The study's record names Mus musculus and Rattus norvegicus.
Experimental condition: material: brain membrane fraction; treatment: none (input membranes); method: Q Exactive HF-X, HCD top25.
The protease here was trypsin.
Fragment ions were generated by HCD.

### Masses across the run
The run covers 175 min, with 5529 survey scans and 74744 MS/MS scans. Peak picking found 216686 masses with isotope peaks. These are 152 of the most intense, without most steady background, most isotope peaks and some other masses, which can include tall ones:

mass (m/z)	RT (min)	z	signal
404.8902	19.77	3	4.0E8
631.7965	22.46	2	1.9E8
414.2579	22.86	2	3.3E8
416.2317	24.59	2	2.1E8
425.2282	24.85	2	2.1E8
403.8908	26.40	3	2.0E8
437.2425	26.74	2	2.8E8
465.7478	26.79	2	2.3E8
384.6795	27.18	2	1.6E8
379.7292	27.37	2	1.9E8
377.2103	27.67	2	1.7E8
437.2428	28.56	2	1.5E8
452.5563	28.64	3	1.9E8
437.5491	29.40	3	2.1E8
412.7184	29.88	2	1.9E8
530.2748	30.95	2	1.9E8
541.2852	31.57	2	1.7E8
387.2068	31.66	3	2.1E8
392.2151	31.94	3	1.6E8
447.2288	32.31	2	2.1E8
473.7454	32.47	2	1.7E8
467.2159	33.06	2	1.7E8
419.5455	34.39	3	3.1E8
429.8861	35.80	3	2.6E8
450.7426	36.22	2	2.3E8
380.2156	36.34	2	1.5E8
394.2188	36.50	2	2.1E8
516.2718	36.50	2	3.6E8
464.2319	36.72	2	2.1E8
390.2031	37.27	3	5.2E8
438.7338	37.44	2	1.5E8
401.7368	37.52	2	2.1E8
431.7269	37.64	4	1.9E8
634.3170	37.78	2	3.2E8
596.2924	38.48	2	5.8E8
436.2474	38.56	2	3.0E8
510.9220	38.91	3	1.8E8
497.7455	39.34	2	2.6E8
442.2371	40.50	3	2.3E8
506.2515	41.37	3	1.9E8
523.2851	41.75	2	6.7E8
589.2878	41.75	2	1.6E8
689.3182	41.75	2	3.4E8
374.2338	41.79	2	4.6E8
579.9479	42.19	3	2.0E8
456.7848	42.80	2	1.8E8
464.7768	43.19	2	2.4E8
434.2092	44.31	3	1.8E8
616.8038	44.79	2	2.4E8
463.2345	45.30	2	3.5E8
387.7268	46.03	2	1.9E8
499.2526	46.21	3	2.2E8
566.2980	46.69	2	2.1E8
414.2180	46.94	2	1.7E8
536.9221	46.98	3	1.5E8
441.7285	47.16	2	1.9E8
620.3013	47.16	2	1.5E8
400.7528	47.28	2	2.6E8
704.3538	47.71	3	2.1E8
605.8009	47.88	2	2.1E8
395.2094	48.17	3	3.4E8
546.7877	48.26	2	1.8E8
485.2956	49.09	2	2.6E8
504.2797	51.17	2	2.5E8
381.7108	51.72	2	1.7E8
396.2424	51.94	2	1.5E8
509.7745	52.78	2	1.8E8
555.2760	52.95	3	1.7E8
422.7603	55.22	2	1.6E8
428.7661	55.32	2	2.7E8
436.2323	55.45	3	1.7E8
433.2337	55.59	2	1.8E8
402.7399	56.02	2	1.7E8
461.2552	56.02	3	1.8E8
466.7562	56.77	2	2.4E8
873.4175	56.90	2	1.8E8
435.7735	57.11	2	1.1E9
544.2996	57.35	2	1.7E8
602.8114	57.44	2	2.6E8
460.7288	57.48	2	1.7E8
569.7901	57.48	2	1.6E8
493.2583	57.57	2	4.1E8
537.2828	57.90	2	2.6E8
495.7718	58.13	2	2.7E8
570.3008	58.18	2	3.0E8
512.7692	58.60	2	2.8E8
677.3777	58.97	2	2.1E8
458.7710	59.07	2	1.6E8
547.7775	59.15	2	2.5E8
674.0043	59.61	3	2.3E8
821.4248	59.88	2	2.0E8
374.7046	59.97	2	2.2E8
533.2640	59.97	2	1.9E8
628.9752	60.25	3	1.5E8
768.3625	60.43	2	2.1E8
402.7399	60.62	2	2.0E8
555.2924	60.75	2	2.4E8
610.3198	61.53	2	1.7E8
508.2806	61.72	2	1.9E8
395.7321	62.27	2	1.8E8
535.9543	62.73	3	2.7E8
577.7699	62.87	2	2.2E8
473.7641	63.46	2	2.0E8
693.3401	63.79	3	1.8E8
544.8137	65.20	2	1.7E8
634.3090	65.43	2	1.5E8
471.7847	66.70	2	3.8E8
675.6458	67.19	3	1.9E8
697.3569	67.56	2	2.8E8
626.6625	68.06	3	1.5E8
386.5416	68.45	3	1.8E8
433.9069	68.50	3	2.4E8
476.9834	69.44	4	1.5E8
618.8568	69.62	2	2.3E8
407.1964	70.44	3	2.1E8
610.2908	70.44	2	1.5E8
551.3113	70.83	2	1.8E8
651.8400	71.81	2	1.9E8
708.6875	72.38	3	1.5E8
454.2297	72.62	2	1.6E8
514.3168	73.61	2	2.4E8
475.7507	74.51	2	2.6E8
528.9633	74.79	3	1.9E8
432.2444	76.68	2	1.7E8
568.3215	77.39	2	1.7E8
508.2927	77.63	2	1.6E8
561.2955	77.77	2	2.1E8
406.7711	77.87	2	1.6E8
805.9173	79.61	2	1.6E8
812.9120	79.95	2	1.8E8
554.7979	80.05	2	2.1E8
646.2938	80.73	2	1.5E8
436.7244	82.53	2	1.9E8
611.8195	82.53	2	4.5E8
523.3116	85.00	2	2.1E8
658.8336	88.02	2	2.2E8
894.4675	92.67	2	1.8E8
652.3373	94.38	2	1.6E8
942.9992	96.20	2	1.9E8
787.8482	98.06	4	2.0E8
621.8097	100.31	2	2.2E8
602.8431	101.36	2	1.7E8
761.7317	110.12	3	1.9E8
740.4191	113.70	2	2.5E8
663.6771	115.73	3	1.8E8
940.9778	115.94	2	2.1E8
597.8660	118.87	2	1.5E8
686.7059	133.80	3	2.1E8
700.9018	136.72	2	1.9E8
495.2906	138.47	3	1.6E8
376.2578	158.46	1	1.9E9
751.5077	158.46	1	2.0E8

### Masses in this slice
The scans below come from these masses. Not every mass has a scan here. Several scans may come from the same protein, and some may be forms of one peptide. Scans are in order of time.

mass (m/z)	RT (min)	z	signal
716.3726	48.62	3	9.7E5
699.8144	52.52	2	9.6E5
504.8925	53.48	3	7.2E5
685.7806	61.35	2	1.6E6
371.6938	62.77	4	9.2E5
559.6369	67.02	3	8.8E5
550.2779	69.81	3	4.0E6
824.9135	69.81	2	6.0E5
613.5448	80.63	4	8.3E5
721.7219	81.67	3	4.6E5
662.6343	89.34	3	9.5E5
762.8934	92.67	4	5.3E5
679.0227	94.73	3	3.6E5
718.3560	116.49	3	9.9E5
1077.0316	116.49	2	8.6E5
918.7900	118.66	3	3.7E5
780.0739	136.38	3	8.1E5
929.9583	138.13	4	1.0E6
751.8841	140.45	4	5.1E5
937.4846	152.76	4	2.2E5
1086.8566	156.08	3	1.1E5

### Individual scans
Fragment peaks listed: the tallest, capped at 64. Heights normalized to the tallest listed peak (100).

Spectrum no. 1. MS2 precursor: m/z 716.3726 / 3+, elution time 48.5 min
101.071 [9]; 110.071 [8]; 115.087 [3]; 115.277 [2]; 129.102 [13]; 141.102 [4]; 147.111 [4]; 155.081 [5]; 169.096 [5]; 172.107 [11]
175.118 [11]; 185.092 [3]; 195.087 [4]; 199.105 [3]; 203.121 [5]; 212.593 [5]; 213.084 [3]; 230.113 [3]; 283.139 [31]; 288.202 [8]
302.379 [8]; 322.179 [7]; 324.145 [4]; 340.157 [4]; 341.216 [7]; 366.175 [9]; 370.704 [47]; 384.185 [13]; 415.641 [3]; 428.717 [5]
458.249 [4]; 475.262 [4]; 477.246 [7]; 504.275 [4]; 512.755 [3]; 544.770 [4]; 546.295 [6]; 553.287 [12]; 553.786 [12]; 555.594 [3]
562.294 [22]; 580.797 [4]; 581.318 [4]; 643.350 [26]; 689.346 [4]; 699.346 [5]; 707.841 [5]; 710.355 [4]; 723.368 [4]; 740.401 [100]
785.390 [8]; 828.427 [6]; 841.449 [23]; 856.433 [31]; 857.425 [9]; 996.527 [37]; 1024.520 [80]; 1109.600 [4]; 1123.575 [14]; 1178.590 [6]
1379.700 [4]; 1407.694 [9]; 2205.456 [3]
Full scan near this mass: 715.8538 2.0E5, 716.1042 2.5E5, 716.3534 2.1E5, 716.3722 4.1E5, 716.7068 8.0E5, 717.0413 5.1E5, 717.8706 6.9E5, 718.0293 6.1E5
Possible sequences:
1. MVARPTEAPAPGQTPPAAAASR [0.99]
Fragment annotation:
101.071  immonium Q
141.102  int. AP-CO
155.081  int. PG
169.096  int. AP
175.118  y(1)
199.105  int. PT
203.121  a(2)
230.113  int. QT
283.139  int. PGQ
322.179  y(7)(2+)
370.704  y(8)(2+)
384.185  int. PGQT
428.717  b(8)(2+)
458.249  b(4)
475.262  y(5)
477.246  b(9)(2+)
512.755  b(10)(2+)
546.295  y(6)
553.287  y(12)-H2O(2+)
553.786  y(12)-NH3(2+)
562.294  y(12)(2+)
580.797  b(12)-H2O(2+)
643.350  y(7)
710.355  p-H2O(3+)
723.368  y(8)-NH3
740.401  y(8)
785.390  b(7)
828.427  b(17)-NH3(2+)
841.449  y(9)
856.433  b(8)
857.425  b(8) iso1
996.527  a(10)
1024.520  b(10)
1123.575  y(12)
1178.590  b(12)
1379.700  a(14)
1407.694  b(14)

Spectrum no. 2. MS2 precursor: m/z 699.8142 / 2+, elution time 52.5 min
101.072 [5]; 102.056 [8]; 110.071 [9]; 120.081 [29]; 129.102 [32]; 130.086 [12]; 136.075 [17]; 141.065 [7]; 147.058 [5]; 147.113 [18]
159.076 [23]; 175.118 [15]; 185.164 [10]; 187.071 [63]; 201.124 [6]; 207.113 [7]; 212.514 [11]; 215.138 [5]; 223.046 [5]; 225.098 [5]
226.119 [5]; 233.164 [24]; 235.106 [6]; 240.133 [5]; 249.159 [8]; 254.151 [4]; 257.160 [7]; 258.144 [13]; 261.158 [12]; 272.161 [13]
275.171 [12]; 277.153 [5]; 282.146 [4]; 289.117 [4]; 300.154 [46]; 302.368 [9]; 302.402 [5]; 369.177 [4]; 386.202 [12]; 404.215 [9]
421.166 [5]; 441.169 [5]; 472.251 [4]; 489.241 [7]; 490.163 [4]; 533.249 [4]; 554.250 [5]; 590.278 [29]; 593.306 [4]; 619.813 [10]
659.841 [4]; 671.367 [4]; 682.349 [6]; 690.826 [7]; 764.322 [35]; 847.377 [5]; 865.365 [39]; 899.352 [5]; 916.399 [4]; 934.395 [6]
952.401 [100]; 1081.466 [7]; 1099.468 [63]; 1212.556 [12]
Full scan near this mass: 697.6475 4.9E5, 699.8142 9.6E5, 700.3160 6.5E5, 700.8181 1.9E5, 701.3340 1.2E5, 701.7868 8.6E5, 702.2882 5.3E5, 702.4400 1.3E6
Possible sequences:
1. GEIFSTC(+71.04)GEEQK [0.90]
Fragment annotation:
101.072  immonium Q
102.056  immonium E
120.081  immonium F
129.102  y(1)-H2O
130.086  y(1)-NH3
147.113  y(1)
159.076  a(2)
187.071  b(2)
207.113  int. FS-CO
233.164  int. IF-CO
235.106  int. FS
257.160  y(2)-H2O
258.144  y(2)-NH3
261.158  int. IF
272.161  a(3)
275.171  y(2)
282.146  b(3)-H2O
300.154  b(3)
386.202  y(3)-H2O
404.215  y(3)
490.163  int. C(+71.04)GEE
533.249  y(4)
590.278  y(5)
764.322  y(6)
865.365  y(7)
934.395  y(8)-H2O
952.401  y(8)
1081.466  y(9)-H2O
1099.468  y(9)
1212.556  y(10)

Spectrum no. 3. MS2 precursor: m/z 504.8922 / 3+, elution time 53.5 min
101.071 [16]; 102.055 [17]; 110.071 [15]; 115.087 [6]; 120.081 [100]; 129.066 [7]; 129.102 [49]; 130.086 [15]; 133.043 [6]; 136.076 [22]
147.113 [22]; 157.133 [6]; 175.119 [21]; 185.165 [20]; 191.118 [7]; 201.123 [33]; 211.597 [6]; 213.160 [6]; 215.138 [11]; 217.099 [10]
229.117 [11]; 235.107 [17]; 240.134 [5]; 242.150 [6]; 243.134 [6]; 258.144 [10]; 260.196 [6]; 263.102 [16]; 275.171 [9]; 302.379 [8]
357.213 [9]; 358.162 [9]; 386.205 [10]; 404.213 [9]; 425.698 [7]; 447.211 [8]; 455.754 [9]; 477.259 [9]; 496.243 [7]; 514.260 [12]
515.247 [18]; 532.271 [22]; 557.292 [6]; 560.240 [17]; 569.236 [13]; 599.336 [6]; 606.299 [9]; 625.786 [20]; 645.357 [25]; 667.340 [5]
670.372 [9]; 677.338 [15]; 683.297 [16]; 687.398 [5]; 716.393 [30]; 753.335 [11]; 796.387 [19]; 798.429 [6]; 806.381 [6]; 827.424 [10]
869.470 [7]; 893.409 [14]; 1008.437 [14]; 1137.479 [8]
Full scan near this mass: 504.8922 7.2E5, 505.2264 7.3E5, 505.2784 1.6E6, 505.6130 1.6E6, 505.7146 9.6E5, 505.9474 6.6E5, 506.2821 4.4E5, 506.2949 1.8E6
Possible sequences:
1. FDIEDSEAEC(+71.04)RK [0.70]
Fragment annotation:
102.055  immonium E
120.081  immonium F
129.102  y(1)-H2O
130.086  y(1)-NH3
147.113  y(1)
235.107  a(2)
263.102  b(2)
358.162  int. DIE
447.211  y(7)(2+)
477.259  y(3)
560.240  y(9)-H2O(2+)
606.299  y(4)
625.786  y(10)(2+)
677.338  y(5)
683.297  y(11)(2+)
806.381  y(6)
893.409  y(7)
1008.437  y(8)
1137.479  y(9)

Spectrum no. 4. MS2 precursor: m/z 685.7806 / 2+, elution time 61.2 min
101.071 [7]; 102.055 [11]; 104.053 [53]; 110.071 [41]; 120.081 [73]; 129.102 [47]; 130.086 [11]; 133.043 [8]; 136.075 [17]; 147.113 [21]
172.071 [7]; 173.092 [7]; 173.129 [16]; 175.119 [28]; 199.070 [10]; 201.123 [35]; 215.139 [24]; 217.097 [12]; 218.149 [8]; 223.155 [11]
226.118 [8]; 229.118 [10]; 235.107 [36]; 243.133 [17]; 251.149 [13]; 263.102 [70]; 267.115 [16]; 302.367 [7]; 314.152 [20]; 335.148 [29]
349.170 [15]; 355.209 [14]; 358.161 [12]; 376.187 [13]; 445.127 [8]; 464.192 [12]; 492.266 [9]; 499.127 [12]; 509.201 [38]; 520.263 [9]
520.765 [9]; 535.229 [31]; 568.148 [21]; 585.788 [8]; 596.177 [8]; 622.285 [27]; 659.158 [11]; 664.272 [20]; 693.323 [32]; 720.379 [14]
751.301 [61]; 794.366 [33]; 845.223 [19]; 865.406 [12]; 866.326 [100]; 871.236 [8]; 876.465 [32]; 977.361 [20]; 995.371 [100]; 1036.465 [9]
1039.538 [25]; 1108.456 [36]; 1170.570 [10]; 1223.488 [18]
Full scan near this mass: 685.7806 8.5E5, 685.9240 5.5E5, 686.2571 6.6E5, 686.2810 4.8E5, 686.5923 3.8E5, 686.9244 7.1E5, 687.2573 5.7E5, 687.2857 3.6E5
Possible sequences:
1. FDIEDSEAEC(+57.02)R [0.99]
Fragment annotation:
102.055  immonium E
120.081  immonium F
133.043  immonium C(cam)
175.119  y(1)
201.123  int. DI-CO
215.139  int. IE-CO
229.118  int. DI
235.107  a(2)
243.133  int. IE
263.102  b(2)
335.148  y(2)
358.161  int. DIE
376.187  b(3)
464.192  y(3)
535.229  y(4)
664.272  y(5)
751.301  y(6)
866.326  y(7)
977.361  y(8)-H2O
995.371  y(8)
1108.456  y(9)
1223.488  y(10)

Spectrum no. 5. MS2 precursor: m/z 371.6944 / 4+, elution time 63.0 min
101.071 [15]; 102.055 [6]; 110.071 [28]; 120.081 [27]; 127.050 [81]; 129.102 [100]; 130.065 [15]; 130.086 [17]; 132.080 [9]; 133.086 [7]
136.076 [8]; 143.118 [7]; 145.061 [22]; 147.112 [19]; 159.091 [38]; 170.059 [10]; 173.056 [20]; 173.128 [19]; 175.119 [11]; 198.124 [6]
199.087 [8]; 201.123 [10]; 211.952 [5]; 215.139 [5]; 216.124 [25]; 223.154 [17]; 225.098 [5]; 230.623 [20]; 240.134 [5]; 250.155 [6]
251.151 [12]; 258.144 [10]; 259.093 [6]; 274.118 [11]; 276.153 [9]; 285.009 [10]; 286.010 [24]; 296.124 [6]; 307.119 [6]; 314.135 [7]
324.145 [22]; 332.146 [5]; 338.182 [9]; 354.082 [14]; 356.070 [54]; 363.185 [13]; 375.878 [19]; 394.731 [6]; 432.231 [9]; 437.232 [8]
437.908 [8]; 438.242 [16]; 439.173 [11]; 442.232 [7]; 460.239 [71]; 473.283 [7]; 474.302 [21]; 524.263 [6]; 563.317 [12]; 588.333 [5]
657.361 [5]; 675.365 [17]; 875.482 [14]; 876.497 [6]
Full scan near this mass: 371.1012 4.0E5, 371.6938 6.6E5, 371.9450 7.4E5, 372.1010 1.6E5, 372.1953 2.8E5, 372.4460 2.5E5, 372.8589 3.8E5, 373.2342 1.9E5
Possible sequences:
1. GDWHISLSKPSEK [0.99]
Fragment annotation:
102.055  immonium E
110.071  immonium H
129.102  y(1)-H2O
130.065  y(2)-NH3(2+)
130.086  y(1)-NH3
145.061  a(2)
147.112  y(1)
159.091  immonium W
173.056  b(2)
230.623  y(4)(2+)
258.144  y(2)-H2O
276.153  y(2)
296.124  int. PSE-H2O
314.135  int. PSE
338.182  y(6)(2+)
363.185  y(3)
375.878  y(10)(3+)
394.731  y(7)(2+)
437.232  int. WHI
437.908  y(11)(3+)
438.242  y(8)(2+)
439.173  int. DWH
442.232  y(4)-H2O
460.239  y(4)
524.263  int. WHIS
563.317  y(10)(2+)
588.333  y(5)
657.361  y(6)-H2O
675.365  y(6)
875.482  y(8)
876.497  y(8) iso1

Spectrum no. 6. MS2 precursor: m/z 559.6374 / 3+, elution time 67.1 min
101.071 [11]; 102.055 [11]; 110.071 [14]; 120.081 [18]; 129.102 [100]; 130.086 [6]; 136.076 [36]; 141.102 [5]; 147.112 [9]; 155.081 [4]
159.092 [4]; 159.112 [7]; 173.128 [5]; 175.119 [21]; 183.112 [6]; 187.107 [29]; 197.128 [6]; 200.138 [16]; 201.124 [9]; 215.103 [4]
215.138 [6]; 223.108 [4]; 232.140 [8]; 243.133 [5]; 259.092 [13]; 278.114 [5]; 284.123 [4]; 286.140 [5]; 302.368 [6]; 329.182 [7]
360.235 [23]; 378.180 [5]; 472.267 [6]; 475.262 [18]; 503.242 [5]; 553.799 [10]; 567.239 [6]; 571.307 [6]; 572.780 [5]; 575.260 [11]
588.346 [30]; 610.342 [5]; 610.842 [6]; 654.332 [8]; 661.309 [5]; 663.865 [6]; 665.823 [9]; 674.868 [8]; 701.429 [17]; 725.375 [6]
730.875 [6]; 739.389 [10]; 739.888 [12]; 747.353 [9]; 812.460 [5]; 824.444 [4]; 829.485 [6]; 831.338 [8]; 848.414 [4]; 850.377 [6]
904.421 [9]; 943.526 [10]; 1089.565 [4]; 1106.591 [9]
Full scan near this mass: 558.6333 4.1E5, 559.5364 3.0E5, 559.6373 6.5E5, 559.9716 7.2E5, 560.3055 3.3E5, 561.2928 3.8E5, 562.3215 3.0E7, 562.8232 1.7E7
Possible sequences:
1. AKEEIYNQLLDKGR [0.99]
Fragment annotation:
101.071  immonium Q
102.055  immonium E
136.076  immonium Y
175.119  y(1)
183.112  b(2)-NH3
200.138  b(2)
232.140  y(2)
329.182  b(3)
360.235  y(3)
472.267  y(8)(2+)
475.262  y(4)
553.799  y(9)(2+)
571.307  b(5)
588.346  y(5)
610.342  y(10)(2+)
610.842  y(10)(2+) iso1
674.868  y(11)(2+)
701.429  y(6)
730.875  y(12)-NH3(2+)
739.389  y(12)(2+)
739.888  y(12)(2+) iso1
812.460  y(7)-NH3
829.485  y(7)
848.414  b(7)
943.526  y(8)
1089.565  b(9)
1106.591  y(9)

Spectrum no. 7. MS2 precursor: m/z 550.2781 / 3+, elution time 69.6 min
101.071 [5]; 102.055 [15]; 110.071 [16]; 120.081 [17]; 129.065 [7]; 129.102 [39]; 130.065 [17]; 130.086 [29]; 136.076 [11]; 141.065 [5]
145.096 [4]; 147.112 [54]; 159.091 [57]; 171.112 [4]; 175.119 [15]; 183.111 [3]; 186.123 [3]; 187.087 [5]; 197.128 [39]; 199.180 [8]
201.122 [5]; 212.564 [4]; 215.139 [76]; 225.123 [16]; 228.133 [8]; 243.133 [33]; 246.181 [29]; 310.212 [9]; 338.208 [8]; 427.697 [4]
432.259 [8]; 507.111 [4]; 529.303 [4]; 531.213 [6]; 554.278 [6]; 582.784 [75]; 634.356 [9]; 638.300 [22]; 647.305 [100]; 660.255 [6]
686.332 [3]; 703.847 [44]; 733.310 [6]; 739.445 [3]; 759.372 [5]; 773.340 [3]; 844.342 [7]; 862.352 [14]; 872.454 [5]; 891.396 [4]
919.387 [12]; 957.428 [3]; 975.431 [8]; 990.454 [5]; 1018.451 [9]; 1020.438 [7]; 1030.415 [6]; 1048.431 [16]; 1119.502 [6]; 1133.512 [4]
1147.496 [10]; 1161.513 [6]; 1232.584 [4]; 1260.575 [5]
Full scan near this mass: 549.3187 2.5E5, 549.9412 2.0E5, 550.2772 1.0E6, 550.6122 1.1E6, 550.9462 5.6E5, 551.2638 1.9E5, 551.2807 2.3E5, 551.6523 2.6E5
Possible sequences:
1. ELIEGSRDDTTWVK [0.99]
Fragment annotation:
102.055  a(1)
129.102  y(1)-H2O
130.086  y(1)-NH3
147.112  y(1)
159.091  immonium W
215.139  a(2)
225.123  b(2)-H2O
243.133  b(2)
246.181  y(2)
338.208  b(3)-H2O
432.259  y(3)
554.278  y(9)(2+)
582.784  y(10)(2+)
634.356  y(5)
638.300  y(11)-H2O(2+)
647.305  y(11)(2+)
703.847  y(12)(2+)

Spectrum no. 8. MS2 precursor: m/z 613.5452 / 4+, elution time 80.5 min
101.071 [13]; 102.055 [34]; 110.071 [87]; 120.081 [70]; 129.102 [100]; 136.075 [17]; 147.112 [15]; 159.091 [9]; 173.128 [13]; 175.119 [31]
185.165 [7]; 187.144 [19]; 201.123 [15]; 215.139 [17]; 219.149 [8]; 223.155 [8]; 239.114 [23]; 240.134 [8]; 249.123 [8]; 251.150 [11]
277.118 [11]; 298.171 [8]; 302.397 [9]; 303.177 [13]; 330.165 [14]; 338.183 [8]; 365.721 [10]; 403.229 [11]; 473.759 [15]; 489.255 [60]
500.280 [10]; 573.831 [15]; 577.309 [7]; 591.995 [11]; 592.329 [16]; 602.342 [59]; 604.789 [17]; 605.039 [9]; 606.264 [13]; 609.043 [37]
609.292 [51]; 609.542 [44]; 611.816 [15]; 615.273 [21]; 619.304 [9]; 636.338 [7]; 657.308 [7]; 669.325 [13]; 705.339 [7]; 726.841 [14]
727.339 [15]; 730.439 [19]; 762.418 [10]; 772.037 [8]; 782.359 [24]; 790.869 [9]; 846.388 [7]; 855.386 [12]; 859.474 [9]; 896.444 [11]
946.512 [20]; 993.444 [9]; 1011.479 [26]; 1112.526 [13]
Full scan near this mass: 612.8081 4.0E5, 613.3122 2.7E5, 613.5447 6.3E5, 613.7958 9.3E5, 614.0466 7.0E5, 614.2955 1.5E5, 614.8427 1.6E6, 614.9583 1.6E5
Possible sequences:
1. HTVKFEEQDDFESEKLWQR [0.99]
Fragment annotation:
101.071  immonium Q
102.055  immonium E
110.071  immonium H
120.081  immonium F
159.091  immonium W
173.128  int. TV-CO
175.119  y(1)
201.123  int. TV
239.114  b(2)
249.123  int. FE-CO
277.118  int. FE
298.171  b(5)-H2O(2+)
303.177  y(2)
338.183  b(3)
365.721  y(5)(2+)
473.759  y(7)(2+)
489.255  y(3)
602.342  y(4)
606.264  b(10)-H2O(2+)
609.043  p-H2O(4+)
609.292  p-NH3(4+)
609.542  p-NH3(4+) iso1
611.816  y(9)(2+)
615.273  b(10)(2+)
669.325  y(10)(2+)
705.339  y(16)(3+)
726.841  y(11)(2+)
727.339  y(11)(2+) iso1
730.439  y(5)
772.037  y(18)(3+)
782.359  y(12)-NH3(2+)
790.869  y(12)(2+)
846.388  y(13)-H2O(2+)
855.386  y(13)(2+)
859.474  y(6)
946.512  y(7)
993.444  y(15)(2+)

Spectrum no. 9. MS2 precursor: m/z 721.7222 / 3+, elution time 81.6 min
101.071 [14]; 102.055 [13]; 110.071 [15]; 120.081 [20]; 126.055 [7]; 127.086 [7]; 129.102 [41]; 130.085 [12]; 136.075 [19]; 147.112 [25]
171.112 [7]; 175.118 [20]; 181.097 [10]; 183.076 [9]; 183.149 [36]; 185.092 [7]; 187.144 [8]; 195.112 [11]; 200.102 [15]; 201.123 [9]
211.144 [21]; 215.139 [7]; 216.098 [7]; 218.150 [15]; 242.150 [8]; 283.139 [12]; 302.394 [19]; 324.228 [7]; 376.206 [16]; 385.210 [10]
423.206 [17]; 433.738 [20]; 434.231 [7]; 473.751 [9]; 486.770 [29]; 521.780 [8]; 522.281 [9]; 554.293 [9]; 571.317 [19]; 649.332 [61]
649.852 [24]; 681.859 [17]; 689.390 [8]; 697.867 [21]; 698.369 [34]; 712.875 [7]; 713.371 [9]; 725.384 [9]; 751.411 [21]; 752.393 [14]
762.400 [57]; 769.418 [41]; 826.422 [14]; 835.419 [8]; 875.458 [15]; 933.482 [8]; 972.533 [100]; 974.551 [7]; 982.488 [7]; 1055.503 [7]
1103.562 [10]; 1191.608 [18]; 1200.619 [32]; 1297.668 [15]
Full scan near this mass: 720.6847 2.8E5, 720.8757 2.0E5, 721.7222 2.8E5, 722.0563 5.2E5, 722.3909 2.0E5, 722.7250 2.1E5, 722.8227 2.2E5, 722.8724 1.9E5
Possible sequences:
1. KSLNQPTPPPMPILSQSEAK [0.99]
Fragment annotation:
101.071  immonium Q
102.055  immonium E
129.102  y(1)-H2O
130.085  y(1)-NH3
147.112  y(1)
183.149  int. PI-CO
195.112  int. PP
201.123  y(2)-NH3
211.144  int. PI
216.098  int. SQ
218.150  y(2)
324.228  int. PIL
376.206  b(7)-H2O(2+)
385.210  b(7)(2+)
423.206  int. PPPM
433.738  b(8)(2+)
434.231  y(4)
473.751  b(9)-NH3(2+)
486.770  y(9)(2+)
521.780  b(10)-H2O(2+)
522.281  b(10)-NH3(2+)
554.293  b(5)-NH3
571.317  b(5)
649.332  y(6)
697.867  y(13)(2+)
698.369  y(13)(2+) iso1
751.411  b(7)-H2O
752.393  b(7)-NH3
762.400  y(7)
769.418  b(7)
875.458  y(8)
972.533  y(9)
1103.562  y(10)
1191.608  b(11)
1200.619  y(11)
1297.668  y(12)

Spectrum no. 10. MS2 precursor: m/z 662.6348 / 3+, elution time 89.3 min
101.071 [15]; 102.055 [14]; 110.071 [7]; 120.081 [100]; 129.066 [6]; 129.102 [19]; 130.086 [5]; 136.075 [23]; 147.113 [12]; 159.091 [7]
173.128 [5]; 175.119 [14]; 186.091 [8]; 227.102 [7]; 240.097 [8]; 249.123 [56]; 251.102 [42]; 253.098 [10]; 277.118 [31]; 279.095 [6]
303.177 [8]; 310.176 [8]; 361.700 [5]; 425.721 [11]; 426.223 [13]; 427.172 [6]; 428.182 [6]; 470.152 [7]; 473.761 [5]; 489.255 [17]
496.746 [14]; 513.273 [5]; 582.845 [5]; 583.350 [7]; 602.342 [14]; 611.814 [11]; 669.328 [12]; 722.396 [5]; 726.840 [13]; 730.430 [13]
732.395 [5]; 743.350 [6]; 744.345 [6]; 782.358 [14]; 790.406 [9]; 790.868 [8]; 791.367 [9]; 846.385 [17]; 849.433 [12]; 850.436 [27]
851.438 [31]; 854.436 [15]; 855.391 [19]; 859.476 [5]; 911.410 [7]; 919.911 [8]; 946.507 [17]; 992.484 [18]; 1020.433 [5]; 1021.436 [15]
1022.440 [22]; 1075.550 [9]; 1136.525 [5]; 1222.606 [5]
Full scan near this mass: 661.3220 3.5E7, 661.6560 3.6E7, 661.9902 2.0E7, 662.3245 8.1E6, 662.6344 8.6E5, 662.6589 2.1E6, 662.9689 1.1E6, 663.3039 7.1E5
Against scan 8, the neutral mass is about 465.27 Da lighter. The peaks in common include scan 8's y(6), y(7), y(7)(2+), y(9)(2+), y(10)(2+), y(11)(2+), y(12)(2+) and y(13)(2+).
Possible sequences:
1. FEEQDDFESEKLWQR [0.99]
Fragment annotation:
101.071  immonium Q
102.055  immonium E
120.081  immonium F
159.091  immonium W
175.119  y(1)
249.123  a(2)
277.118  b(2)
303.177  y(2)
473.761  y(7)(2+)
489.255  y(3)
602.342  y(4)
611.814  y(9)(2+)
669.328  y(10)(2+)
726.840  y(11)(2+)
730.430  y(5)
782.358  y(12)-NH3(2+)
790.868  y(12)(2+)
791.367  y(12)(2+) iso1
846.385  y(13)-H2O(2+)
855.391  y(13)(2+)
859.476  y(6)
919.911  y(14)(2+)
946.507  y(7)
1075.550  y(8)

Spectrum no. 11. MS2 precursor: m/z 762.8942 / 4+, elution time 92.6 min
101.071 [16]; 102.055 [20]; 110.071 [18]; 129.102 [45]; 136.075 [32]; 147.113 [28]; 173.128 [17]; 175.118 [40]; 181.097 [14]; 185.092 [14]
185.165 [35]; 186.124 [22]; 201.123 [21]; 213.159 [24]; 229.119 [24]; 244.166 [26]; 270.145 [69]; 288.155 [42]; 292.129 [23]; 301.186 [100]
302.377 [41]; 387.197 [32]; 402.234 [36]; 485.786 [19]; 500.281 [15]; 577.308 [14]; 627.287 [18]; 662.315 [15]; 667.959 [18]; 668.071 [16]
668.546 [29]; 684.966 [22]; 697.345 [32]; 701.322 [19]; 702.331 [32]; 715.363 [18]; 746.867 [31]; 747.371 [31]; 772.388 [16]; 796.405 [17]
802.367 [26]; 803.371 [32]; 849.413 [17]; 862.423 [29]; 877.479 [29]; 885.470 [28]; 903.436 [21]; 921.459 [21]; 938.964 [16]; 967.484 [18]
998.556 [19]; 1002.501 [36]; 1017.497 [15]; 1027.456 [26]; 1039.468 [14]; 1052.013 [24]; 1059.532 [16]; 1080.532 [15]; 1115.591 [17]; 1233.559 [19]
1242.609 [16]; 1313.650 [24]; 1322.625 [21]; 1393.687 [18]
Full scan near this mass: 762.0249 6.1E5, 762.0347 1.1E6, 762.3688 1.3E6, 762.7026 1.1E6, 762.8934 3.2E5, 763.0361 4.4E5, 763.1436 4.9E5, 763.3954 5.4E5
Possible sequences:
1. SSLLGDSKDVLGPSTVVANSDEPQHLTPGK [0.90]
Fragment annotation:
101.071  immonium Q
102.055  immonium E
110.071  immonium H
129.102  y(1)-H2O
147.113  y(1)
186.124  y(2)-H2O
270.145  b(3)-H2O
288.155  b(3)
301.186  y(3)
402.234  y(4)
577.308  int. PQHLT
697.345  y(13)(2+)
746.867  y(14)(2+)
747.371  y(14)(2+) iso1
796.405  y(15)(2+)
877.479  y(8)
903.436  b(9)
938.964  y(18)(2+)
967.484  y(19)(2+)
1002.501  b(10)
1115.591  b(11)
1322.625  y(12)
1393.687  y(13)

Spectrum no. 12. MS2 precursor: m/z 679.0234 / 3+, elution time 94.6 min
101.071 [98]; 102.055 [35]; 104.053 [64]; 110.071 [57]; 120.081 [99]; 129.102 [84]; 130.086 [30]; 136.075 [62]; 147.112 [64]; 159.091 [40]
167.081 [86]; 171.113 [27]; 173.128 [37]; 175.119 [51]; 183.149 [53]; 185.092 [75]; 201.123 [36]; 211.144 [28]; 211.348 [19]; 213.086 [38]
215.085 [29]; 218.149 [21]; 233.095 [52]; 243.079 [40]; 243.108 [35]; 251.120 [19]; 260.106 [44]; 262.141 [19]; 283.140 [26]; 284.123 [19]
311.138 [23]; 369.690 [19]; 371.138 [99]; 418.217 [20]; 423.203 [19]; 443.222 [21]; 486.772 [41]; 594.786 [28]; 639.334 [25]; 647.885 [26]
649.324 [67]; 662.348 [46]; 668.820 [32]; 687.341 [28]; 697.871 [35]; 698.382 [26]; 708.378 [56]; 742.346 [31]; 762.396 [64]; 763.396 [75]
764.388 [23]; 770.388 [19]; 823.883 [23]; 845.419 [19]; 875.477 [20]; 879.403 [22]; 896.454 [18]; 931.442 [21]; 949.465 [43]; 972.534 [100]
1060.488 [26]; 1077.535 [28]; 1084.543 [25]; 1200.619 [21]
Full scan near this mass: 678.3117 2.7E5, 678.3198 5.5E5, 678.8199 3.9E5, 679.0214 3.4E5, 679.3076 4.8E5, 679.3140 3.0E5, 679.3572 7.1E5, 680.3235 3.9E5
Compared with scan 9, this peptide measures about 128.10 Da lighter. The peaks in common include scan 9's y(2), y(6), y(7), y(8), y(9), y(9)(2+), y(11) and y(13)(2+). Shifted by that mass: scan 9's b(5) to 443.222 (b(4) here).
Possible sequences:
1. SLNQPTPPPMPILSQSEAK [0.99]
Fragment annotation:
101.071  immonium Q
102.055  immonium E
104.053  immonium M
129.102  y(1)-H2O
130.086  y(1)-NH3
147.112  y(1)
173.128  a(2)
201.123  b(2)
218.149  y(2)
423.203  int. PPPM
443.222  b(4)
486.772  y(9)(2+)
649.324  y(6)
697.871  y(13)(2+)
698.382  y(13)(2+) iso1
762.396  y(7)
875.477  y(8)
972.534  y(9)
1200.619  y(11)

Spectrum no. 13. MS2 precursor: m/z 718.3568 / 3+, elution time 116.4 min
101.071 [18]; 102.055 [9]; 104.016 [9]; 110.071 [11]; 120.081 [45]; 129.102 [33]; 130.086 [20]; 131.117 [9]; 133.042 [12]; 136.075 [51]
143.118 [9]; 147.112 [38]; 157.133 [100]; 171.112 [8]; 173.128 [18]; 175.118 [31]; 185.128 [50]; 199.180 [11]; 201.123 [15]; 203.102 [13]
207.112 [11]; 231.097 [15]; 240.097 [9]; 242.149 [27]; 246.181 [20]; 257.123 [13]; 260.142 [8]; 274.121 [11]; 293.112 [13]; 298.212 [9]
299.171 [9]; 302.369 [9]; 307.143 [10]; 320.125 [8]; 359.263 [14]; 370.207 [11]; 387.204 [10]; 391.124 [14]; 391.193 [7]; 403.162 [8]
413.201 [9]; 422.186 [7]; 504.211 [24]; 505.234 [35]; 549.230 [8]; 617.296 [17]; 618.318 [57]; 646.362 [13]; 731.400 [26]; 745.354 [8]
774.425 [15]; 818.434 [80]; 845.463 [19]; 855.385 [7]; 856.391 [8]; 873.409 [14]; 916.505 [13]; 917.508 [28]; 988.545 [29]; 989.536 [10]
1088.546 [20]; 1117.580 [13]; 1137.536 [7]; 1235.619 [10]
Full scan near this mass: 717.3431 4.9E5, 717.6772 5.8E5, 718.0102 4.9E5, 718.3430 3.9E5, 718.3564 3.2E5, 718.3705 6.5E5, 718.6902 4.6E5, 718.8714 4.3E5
Possible sequences:
1. TEC(+57.02)LIQQYEAVSLLNSER [0.99]
Fragment annotation:
101.071  immonium Q
102.055  immonium E
133.042  immonium C(cam)
136.075  immonium Y
175.118  y(1)
203.102  a(2)
231.097  b(2)
370.207  int. IQQ
387.204  int. C(+57.02)LI
391.124  b(3)
391.193  y(3)
403.162  int. EC(+57.02)L
504.211  b(4)
505.234  y(4)
549.230  int. QQYE
617.296  b(5)
618.318  y(5)
731.400  y(6)
745.354  b(6)
818.434  y(7)
856.391  b(7)-NH3
873.409  b(7)
917.508  y(8)
988.545  y(9)
989.536  y(9) iso1
1117.580  y(10)
Further peaks fit a co-eluting peptide: LSFGDAAQTLWAR, 2+, precursor 718.37. Ions: b(2) 201.123, y(5) 646.362, y(6) 774.425, y(7) 845.463, y(8) 916.505, y(10) 1088.546, y(11) 1235.619

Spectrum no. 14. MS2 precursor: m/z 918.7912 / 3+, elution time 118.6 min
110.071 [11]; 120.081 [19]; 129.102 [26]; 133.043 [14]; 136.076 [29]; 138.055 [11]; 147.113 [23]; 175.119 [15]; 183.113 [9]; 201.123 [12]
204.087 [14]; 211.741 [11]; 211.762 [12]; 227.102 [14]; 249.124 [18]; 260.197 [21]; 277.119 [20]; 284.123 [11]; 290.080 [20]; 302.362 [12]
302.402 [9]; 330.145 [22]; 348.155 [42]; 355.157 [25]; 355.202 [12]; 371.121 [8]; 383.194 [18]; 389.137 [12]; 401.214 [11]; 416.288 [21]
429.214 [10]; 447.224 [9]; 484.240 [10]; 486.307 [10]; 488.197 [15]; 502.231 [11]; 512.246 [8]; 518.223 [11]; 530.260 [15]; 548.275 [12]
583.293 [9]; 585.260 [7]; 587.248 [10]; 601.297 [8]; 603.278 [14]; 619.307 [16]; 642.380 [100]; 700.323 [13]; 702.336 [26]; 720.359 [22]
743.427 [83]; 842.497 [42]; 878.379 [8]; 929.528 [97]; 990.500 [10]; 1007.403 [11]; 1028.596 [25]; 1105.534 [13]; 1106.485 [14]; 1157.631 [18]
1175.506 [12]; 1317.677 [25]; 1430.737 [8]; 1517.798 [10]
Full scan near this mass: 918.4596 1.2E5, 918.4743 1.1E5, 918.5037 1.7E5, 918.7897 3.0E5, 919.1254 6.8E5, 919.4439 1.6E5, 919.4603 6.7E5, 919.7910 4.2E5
Possible sequences:
1. EFAVTATPEQYSLC(+57.02)EVSVTPEGVIK [0.99]
Fragment annotation:
120.081  immonium F
129.102  y(1)-H2O
133.043  immonium C(cam)
136.076  immonium Y
147.113  y(1)
183.113  int. VT-H2O
201.123  int. VT
227.102  int. PE
249.124  a(2)
260.197  y(2)
277.119  b(2)
284.123  int. PEG
290.080  int. C(+57.02)E
330.145  b(3)-H2O
348.155  b(3)
355.157  int. PEQ
383.194  int. PEGV
416.288  y(4)
429.214  b(4)-H2O
447.224  b(4)
502.231  int. LC(+57.02)EV
518.223  int. PEQY
530.260  b(5)-H2O
548.275  b(5)
601.297  b(6)-H2O
619.307  b(6)
642.380  y(6)
702.336  b(7)-H2O
720.359  b(7)
743.427  y(7)
842.497  y(8)
929.528  y(9)
1028.596  y(10)
1157.631  y(11)
1317.677  y(12)
1430.737  y(13)
1517.798  y(14)

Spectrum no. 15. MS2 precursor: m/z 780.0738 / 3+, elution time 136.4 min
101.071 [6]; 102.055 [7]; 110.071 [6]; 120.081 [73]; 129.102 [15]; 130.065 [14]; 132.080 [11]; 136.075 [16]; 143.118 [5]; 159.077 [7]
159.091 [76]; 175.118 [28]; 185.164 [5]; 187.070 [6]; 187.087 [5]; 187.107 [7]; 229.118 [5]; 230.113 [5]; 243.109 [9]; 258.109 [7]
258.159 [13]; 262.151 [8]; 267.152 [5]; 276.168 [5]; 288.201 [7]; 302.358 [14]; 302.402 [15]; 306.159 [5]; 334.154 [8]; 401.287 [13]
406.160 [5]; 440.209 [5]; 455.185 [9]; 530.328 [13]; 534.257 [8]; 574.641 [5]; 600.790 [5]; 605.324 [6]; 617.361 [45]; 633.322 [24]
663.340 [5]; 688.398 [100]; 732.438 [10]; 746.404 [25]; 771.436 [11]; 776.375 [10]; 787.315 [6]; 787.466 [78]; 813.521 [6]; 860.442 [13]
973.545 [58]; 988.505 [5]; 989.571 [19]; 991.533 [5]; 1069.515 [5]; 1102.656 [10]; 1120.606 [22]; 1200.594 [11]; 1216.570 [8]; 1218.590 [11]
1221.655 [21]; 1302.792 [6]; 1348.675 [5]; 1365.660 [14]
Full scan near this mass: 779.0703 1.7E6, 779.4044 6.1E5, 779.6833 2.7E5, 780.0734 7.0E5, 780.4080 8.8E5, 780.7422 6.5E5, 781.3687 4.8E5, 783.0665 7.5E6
Possible sequences:
1. KFEEVINQETFWVASEILR [0.99]
Fragment annotation:
101.071  immonium Q
102.055  immonium E
120.081  immonium F
159.077  int. AS
159.091  immonium W
175.118  y(1)
229.118  int. EV
230.113  int. QE-CO
243.109  int. NQ
258.109  int. QE
258.159  b(2)-H2O
276.168  b(2)
288.201  y(2)
306.159  int. FW-CO
334.154  int. FW
401.287  y(3)
406.160  int. FEE
530.328  y(4)
534.257  b(4)
600.790  b(10)-H2O(2+)
605.324  a(5)
617.361  y(5)
633.322  b(5)
688.398  y(6)
746.404  b(6)
776.375  b(12)(2+)
787.466  y(7)
860.442  b(7)
973.545  y(8)
988.505  b(8)
1120.606  y(9)
1200.594  b(10)-H2O
1218.590  b(10)
1221.655  y(10)
1365.660  b(11)

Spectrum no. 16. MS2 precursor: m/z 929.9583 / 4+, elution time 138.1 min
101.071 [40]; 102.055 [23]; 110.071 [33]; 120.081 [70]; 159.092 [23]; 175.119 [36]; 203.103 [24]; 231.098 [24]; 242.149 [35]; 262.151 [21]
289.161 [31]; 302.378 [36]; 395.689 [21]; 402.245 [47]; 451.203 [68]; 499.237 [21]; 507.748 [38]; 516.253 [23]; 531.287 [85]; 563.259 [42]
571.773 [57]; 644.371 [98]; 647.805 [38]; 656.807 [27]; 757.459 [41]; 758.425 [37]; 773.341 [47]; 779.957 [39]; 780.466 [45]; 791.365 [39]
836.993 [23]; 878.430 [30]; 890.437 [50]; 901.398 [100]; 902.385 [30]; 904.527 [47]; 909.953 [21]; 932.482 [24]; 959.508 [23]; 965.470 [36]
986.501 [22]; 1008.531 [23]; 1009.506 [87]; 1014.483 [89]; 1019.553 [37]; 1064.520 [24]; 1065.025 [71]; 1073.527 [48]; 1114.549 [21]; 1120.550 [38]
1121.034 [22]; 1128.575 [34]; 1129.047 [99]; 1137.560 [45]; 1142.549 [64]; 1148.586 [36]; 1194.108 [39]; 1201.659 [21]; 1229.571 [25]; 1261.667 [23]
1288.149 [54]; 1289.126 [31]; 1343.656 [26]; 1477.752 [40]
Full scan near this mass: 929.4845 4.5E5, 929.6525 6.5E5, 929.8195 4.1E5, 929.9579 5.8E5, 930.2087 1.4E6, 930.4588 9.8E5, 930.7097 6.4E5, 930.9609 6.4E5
Possible sequences:
1. TEEREQQLQSTLQQAQGFHSEIEDFLLELNR [0.99]
Fragment annotation:
101.071  immonium Q
102.055  immonium E
110.071  immonium H
120.081  immonium F
175.119  y(1)
203.103  a(2)
231.098  b(2)
242.149  int. QL
289.161  y(2)
402.245  y(3)
451.203  b(7)(2+)
499.237  b(8)-NH3(2+)
507.748  b(8)(2+)
531.287  y(4)
563.259  b(9)-NH3(2+)
571.773  b(9)(2+)
644.371  y(5)
656.807  b(11)-H2O(2+)
757.459  y(6)
773.341  b(6)
901.398  b(7)
904.527  y(7)
909.953  y(15)(2+)
965.470  y(16)-NH3(2+)
986.501  a(8)
1009.506  y(17)(2+)
1014.483  b(8)
1019.553  y(8)
1064.520  y(18)-H2O(2+)
1065.025  y(18)-NH3(2+)
1073.527  y(18)(2+)
1114.549  a(9)
1120.550  b(19)(2+)
1121.034  b(19)(2+) iso1
1128.575  y(19)-H2O(2+)
1129.047  y(19)-NH3(2+)
1137.560  y(19)(2+)
1142.549  b(9)
1148.586  y(9)
1194.108  y(20)(2+)
1229.571  b(10)
1261.667  y(10)
1288.149  y(22)(2+)
1343.656  y(23)-NH3(2+)
1477.752  y(12)

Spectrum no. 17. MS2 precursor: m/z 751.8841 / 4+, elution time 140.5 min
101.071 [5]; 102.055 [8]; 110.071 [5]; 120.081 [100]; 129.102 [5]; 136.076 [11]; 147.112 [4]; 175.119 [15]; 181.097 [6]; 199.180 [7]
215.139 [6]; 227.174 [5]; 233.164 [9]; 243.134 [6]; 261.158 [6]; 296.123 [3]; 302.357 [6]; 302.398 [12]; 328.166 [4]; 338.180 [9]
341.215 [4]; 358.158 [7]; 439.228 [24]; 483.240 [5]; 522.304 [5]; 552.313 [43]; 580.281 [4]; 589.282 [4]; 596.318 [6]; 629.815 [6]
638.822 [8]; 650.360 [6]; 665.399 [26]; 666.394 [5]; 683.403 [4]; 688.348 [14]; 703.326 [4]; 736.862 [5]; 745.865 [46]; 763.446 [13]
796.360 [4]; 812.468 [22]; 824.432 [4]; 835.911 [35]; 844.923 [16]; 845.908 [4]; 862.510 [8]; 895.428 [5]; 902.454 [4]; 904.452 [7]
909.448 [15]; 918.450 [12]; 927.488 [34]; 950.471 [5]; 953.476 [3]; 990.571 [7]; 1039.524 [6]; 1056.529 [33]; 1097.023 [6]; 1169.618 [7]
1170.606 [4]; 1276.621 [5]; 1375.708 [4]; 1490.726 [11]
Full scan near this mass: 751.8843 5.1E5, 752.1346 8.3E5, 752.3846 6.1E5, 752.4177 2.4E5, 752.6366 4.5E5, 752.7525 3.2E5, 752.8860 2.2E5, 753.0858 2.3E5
Possible sequences:
1. LTMHLVEEHSVVDPTFIEDFLLTYR [0.99]
Fragment annotation:
102.055  immonium E
110.071  immonium H
120.081  immonium F
136.076  immonium Y
175.119  y(1)
199.180  int. LL-CO
215.139  b(2)
227.174  int. LL
233.164  int. FI-CO
243.134  int. IE
261.158  int. FI
328.166  b(3)-H2O
338.180  y(2)
358.158  int. VEE
439.228  y(3)
483.240  b(4)
552.313  y(4)
580.281  b(10)-H2O(2+)
589.282  b(10)(2+)
596.318  b(5)
629.815  b(11)-H2O(2+)
638.822  b(11)(2+)
665.399  y(5)
666.394  y(5) iso1
688.348  b(12)(2+)
703.326  int. PTFIED
736.862  b(13)-H2O(2+)
745.865  b(13)(2+)
812.468  y(6)
824.432  b(7)
835.911  b(15)-H2O(2+)
844.923  b(15)(2+)
918.450  b(16)(2+)
927.488  y(7)
953.476  b(8)
1039.524  b(18)(2+)
1056.529  y(8)
1097.023  b(19)(2+)
1169.618  y(9)
1170.606  y(9) iso1
1276.621  b(11)
1375.708  b(12)
1490.726  b(13)

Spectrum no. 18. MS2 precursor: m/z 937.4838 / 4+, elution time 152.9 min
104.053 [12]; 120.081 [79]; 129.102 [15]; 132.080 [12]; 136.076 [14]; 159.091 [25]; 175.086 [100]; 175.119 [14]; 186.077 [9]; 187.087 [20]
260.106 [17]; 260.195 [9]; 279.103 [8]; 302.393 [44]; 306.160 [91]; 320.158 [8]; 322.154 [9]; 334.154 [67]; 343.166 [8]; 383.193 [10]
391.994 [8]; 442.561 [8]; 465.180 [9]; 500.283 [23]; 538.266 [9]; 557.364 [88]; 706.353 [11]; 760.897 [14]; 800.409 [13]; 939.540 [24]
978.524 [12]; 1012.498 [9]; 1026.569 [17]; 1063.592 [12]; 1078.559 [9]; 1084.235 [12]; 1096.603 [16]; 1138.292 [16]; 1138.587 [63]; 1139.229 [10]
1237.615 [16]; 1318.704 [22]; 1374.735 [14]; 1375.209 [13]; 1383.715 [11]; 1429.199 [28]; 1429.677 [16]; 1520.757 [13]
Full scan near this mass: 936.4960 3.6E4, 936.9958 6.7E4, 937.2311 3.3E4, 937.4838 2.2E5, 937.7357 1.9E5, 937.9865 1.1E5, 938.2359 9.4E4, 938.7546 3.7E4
Possible sequences:
1. FWYDMAALLTTIKDTQDIVHDLESPGIDPSIIK at M+1 [0.90]
Fragment annotation:
104.053  immonium M
120.081  immonium F
129.102  y(1)-H2O
136.076  immonium Y
159.091  immonium W
260.195  y(2)
306.160  a(2)
334.154  b(2)
383.193  int. PGID
465.180  int. WYD
557.364  y(5)
760.897  y(14)(2+)
939.540  y(9)
1026.569  y(10)
1138.587  y(11)-NH3
1374.735  y(25)(2+)
1383.715  y(13)
1520.757  y(14)

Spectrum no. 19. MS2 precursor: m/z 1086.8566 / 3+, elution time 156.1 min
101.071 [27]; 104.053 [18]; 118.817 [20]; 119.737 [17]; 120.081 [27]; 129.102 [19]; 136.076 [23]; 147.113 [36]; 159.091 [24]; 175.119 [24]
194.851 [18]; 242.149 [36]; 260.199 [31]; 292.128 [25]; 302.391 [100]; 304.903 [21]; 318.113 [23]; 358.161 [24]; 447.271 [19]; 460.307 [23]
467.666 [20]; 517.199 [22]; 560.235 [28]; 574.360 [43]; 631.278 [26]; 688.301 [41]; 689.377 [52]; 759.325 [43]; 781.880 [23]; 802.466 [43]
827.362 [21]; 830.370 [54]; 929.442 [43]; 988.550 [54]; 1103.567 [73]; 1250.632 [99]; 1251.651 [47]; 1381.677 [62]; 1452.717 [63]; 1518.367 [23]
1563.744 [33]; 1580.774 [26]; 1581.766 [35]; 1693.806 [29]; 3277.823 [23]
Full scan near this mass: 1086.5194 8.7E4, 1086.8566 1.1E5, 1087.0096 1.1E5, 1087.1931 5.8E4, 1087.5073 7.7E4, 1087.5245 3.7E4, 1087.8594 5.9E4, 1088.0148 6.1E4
Possible sequences:
1. LEDAMQAAVQYQDTLQAMFDWLDNTVIK at M+1 [0.98]
Fragment annotation:
101.071  immonium Q
104.053  immonium M
120.081  immonium F
129.102  y(1)-H2O
136.076  immonium Y
147.113  y(1)
159.091  immonium W
242.149  int. LQ
260.199  y(2)
292.128  int. QY
318.113  int. DAM
358.161  b(3)
460.307  y(4)
560.235  b(5)
574.360  y(5)
688.301  b(6)
689.377  y(6)
759.325  b(7)
781.880  y(13)-H2O(2+)
802.466  y(7)
830.370  b(8)
929.442  b(9)
988.550  y(8)
1103.567  y(9)
1250.632  y(10)
1251.651  y(10) iso1
1381.677  y(11)
1452.717  y(12)
1563.744  y(13)-NH3
1580.774  y(13)
1581.766  y(13) iso1

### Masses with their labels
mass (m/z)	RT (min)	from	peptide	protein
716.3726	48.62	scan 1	MVARPTEAPAPGQTPPAAAASR	Rapgef2
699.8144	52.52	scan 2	GEIFSTC(+71.04)GEEQK	Macf1
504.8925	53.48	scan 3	FDIEDSEAEC(+71.04)RK (uncertain)	Macf1, if the peptide is right
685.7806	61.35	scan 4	FDIEDSEAEC(+57.02)R	Macf1
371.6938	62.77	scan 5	GDWHISLSKPSEK	Podxl2
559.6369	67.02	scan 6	AKEEIYNQLLDKGR	Macf1
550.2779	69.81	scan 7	ELIEGSRDDTTWVK	Macf1
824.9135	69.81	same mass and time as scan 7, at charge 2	ELIEGSRDDTTWVK	Macf1
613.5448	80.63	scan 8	HTVKFEEQDDFESEKLWQR	Osbpl8
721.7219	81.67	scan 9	KSLNQPTPPPMPILSQSEAK	Macf1
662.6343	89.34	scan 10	FEEQDDFESEKLWQR	Osbpl8
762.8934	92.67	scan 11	SSLLGDSKDVLGPSTVVANSDEPQHLTPGK	Osbpl8
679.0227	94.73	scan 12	SLNQPTPPPMPILSQSEAK	Macf1
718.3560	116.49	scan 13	TEC(+57.02)LIQQYEAVSLLNSER	Macf1
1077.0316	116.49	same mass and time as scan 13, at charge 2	TEC(+57.02)LIQQYEAVSLLNSER	Macf1
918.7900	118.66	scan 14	EFAVTATPEQYSLC(+57.02)EVSVTPEGVIK	Rapgef2
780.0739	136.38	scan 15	KFEEVINQETFWVASEILR	Rapgef2
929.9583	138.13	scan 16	TEEREQQLQSTLQQAQGFHSEIEDFLLELNR	Macf1
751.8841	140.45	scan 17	LTMHLVEEHSVVDPTFIEDFLLTYR	Rapgef2
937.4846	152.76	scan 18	FWYDMAALLTTIKDTQDIVHDLESPGIDPSIIK at M+1	Macf1
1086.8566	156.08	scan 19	LEDAMQAAVQYQDTLQAMFDWLDNTVIK at M+1	Macf1

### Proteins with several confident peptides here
- Scans 1, 14, 15 and 17: 4 peptides of Rap guanine nucleotide exchange factor 2 (Rapgef2, Q8CHG7). These scans cover residues 279-303, 640-664, 759-777 and 1436-1457 of its 1496 residues.
- Scans 2, 4, 6, 7, 9, 12, 13, 16, 18 and 19: 10 peptides of Microtubule-actin cross-linking factor 1, isoforms 1/2/3/4 (Macf1, Q9QXZ0). These scans cover residues 5138-5148, 5695-5706, 5713-5730, 5965-5997, 6064-6091, 6276-6306, 6340-6353, 6683-6696 and 6922-6941 of its 7354 residues. Scan 3 may belong here too.
- Scans 8, 10 and 11: 3 peptides of Oxysterol-binding protein-related protein 8 (Osbpl8, B9EJ86). These scans cover residues 13-42 and 671-689 of its 889 residues.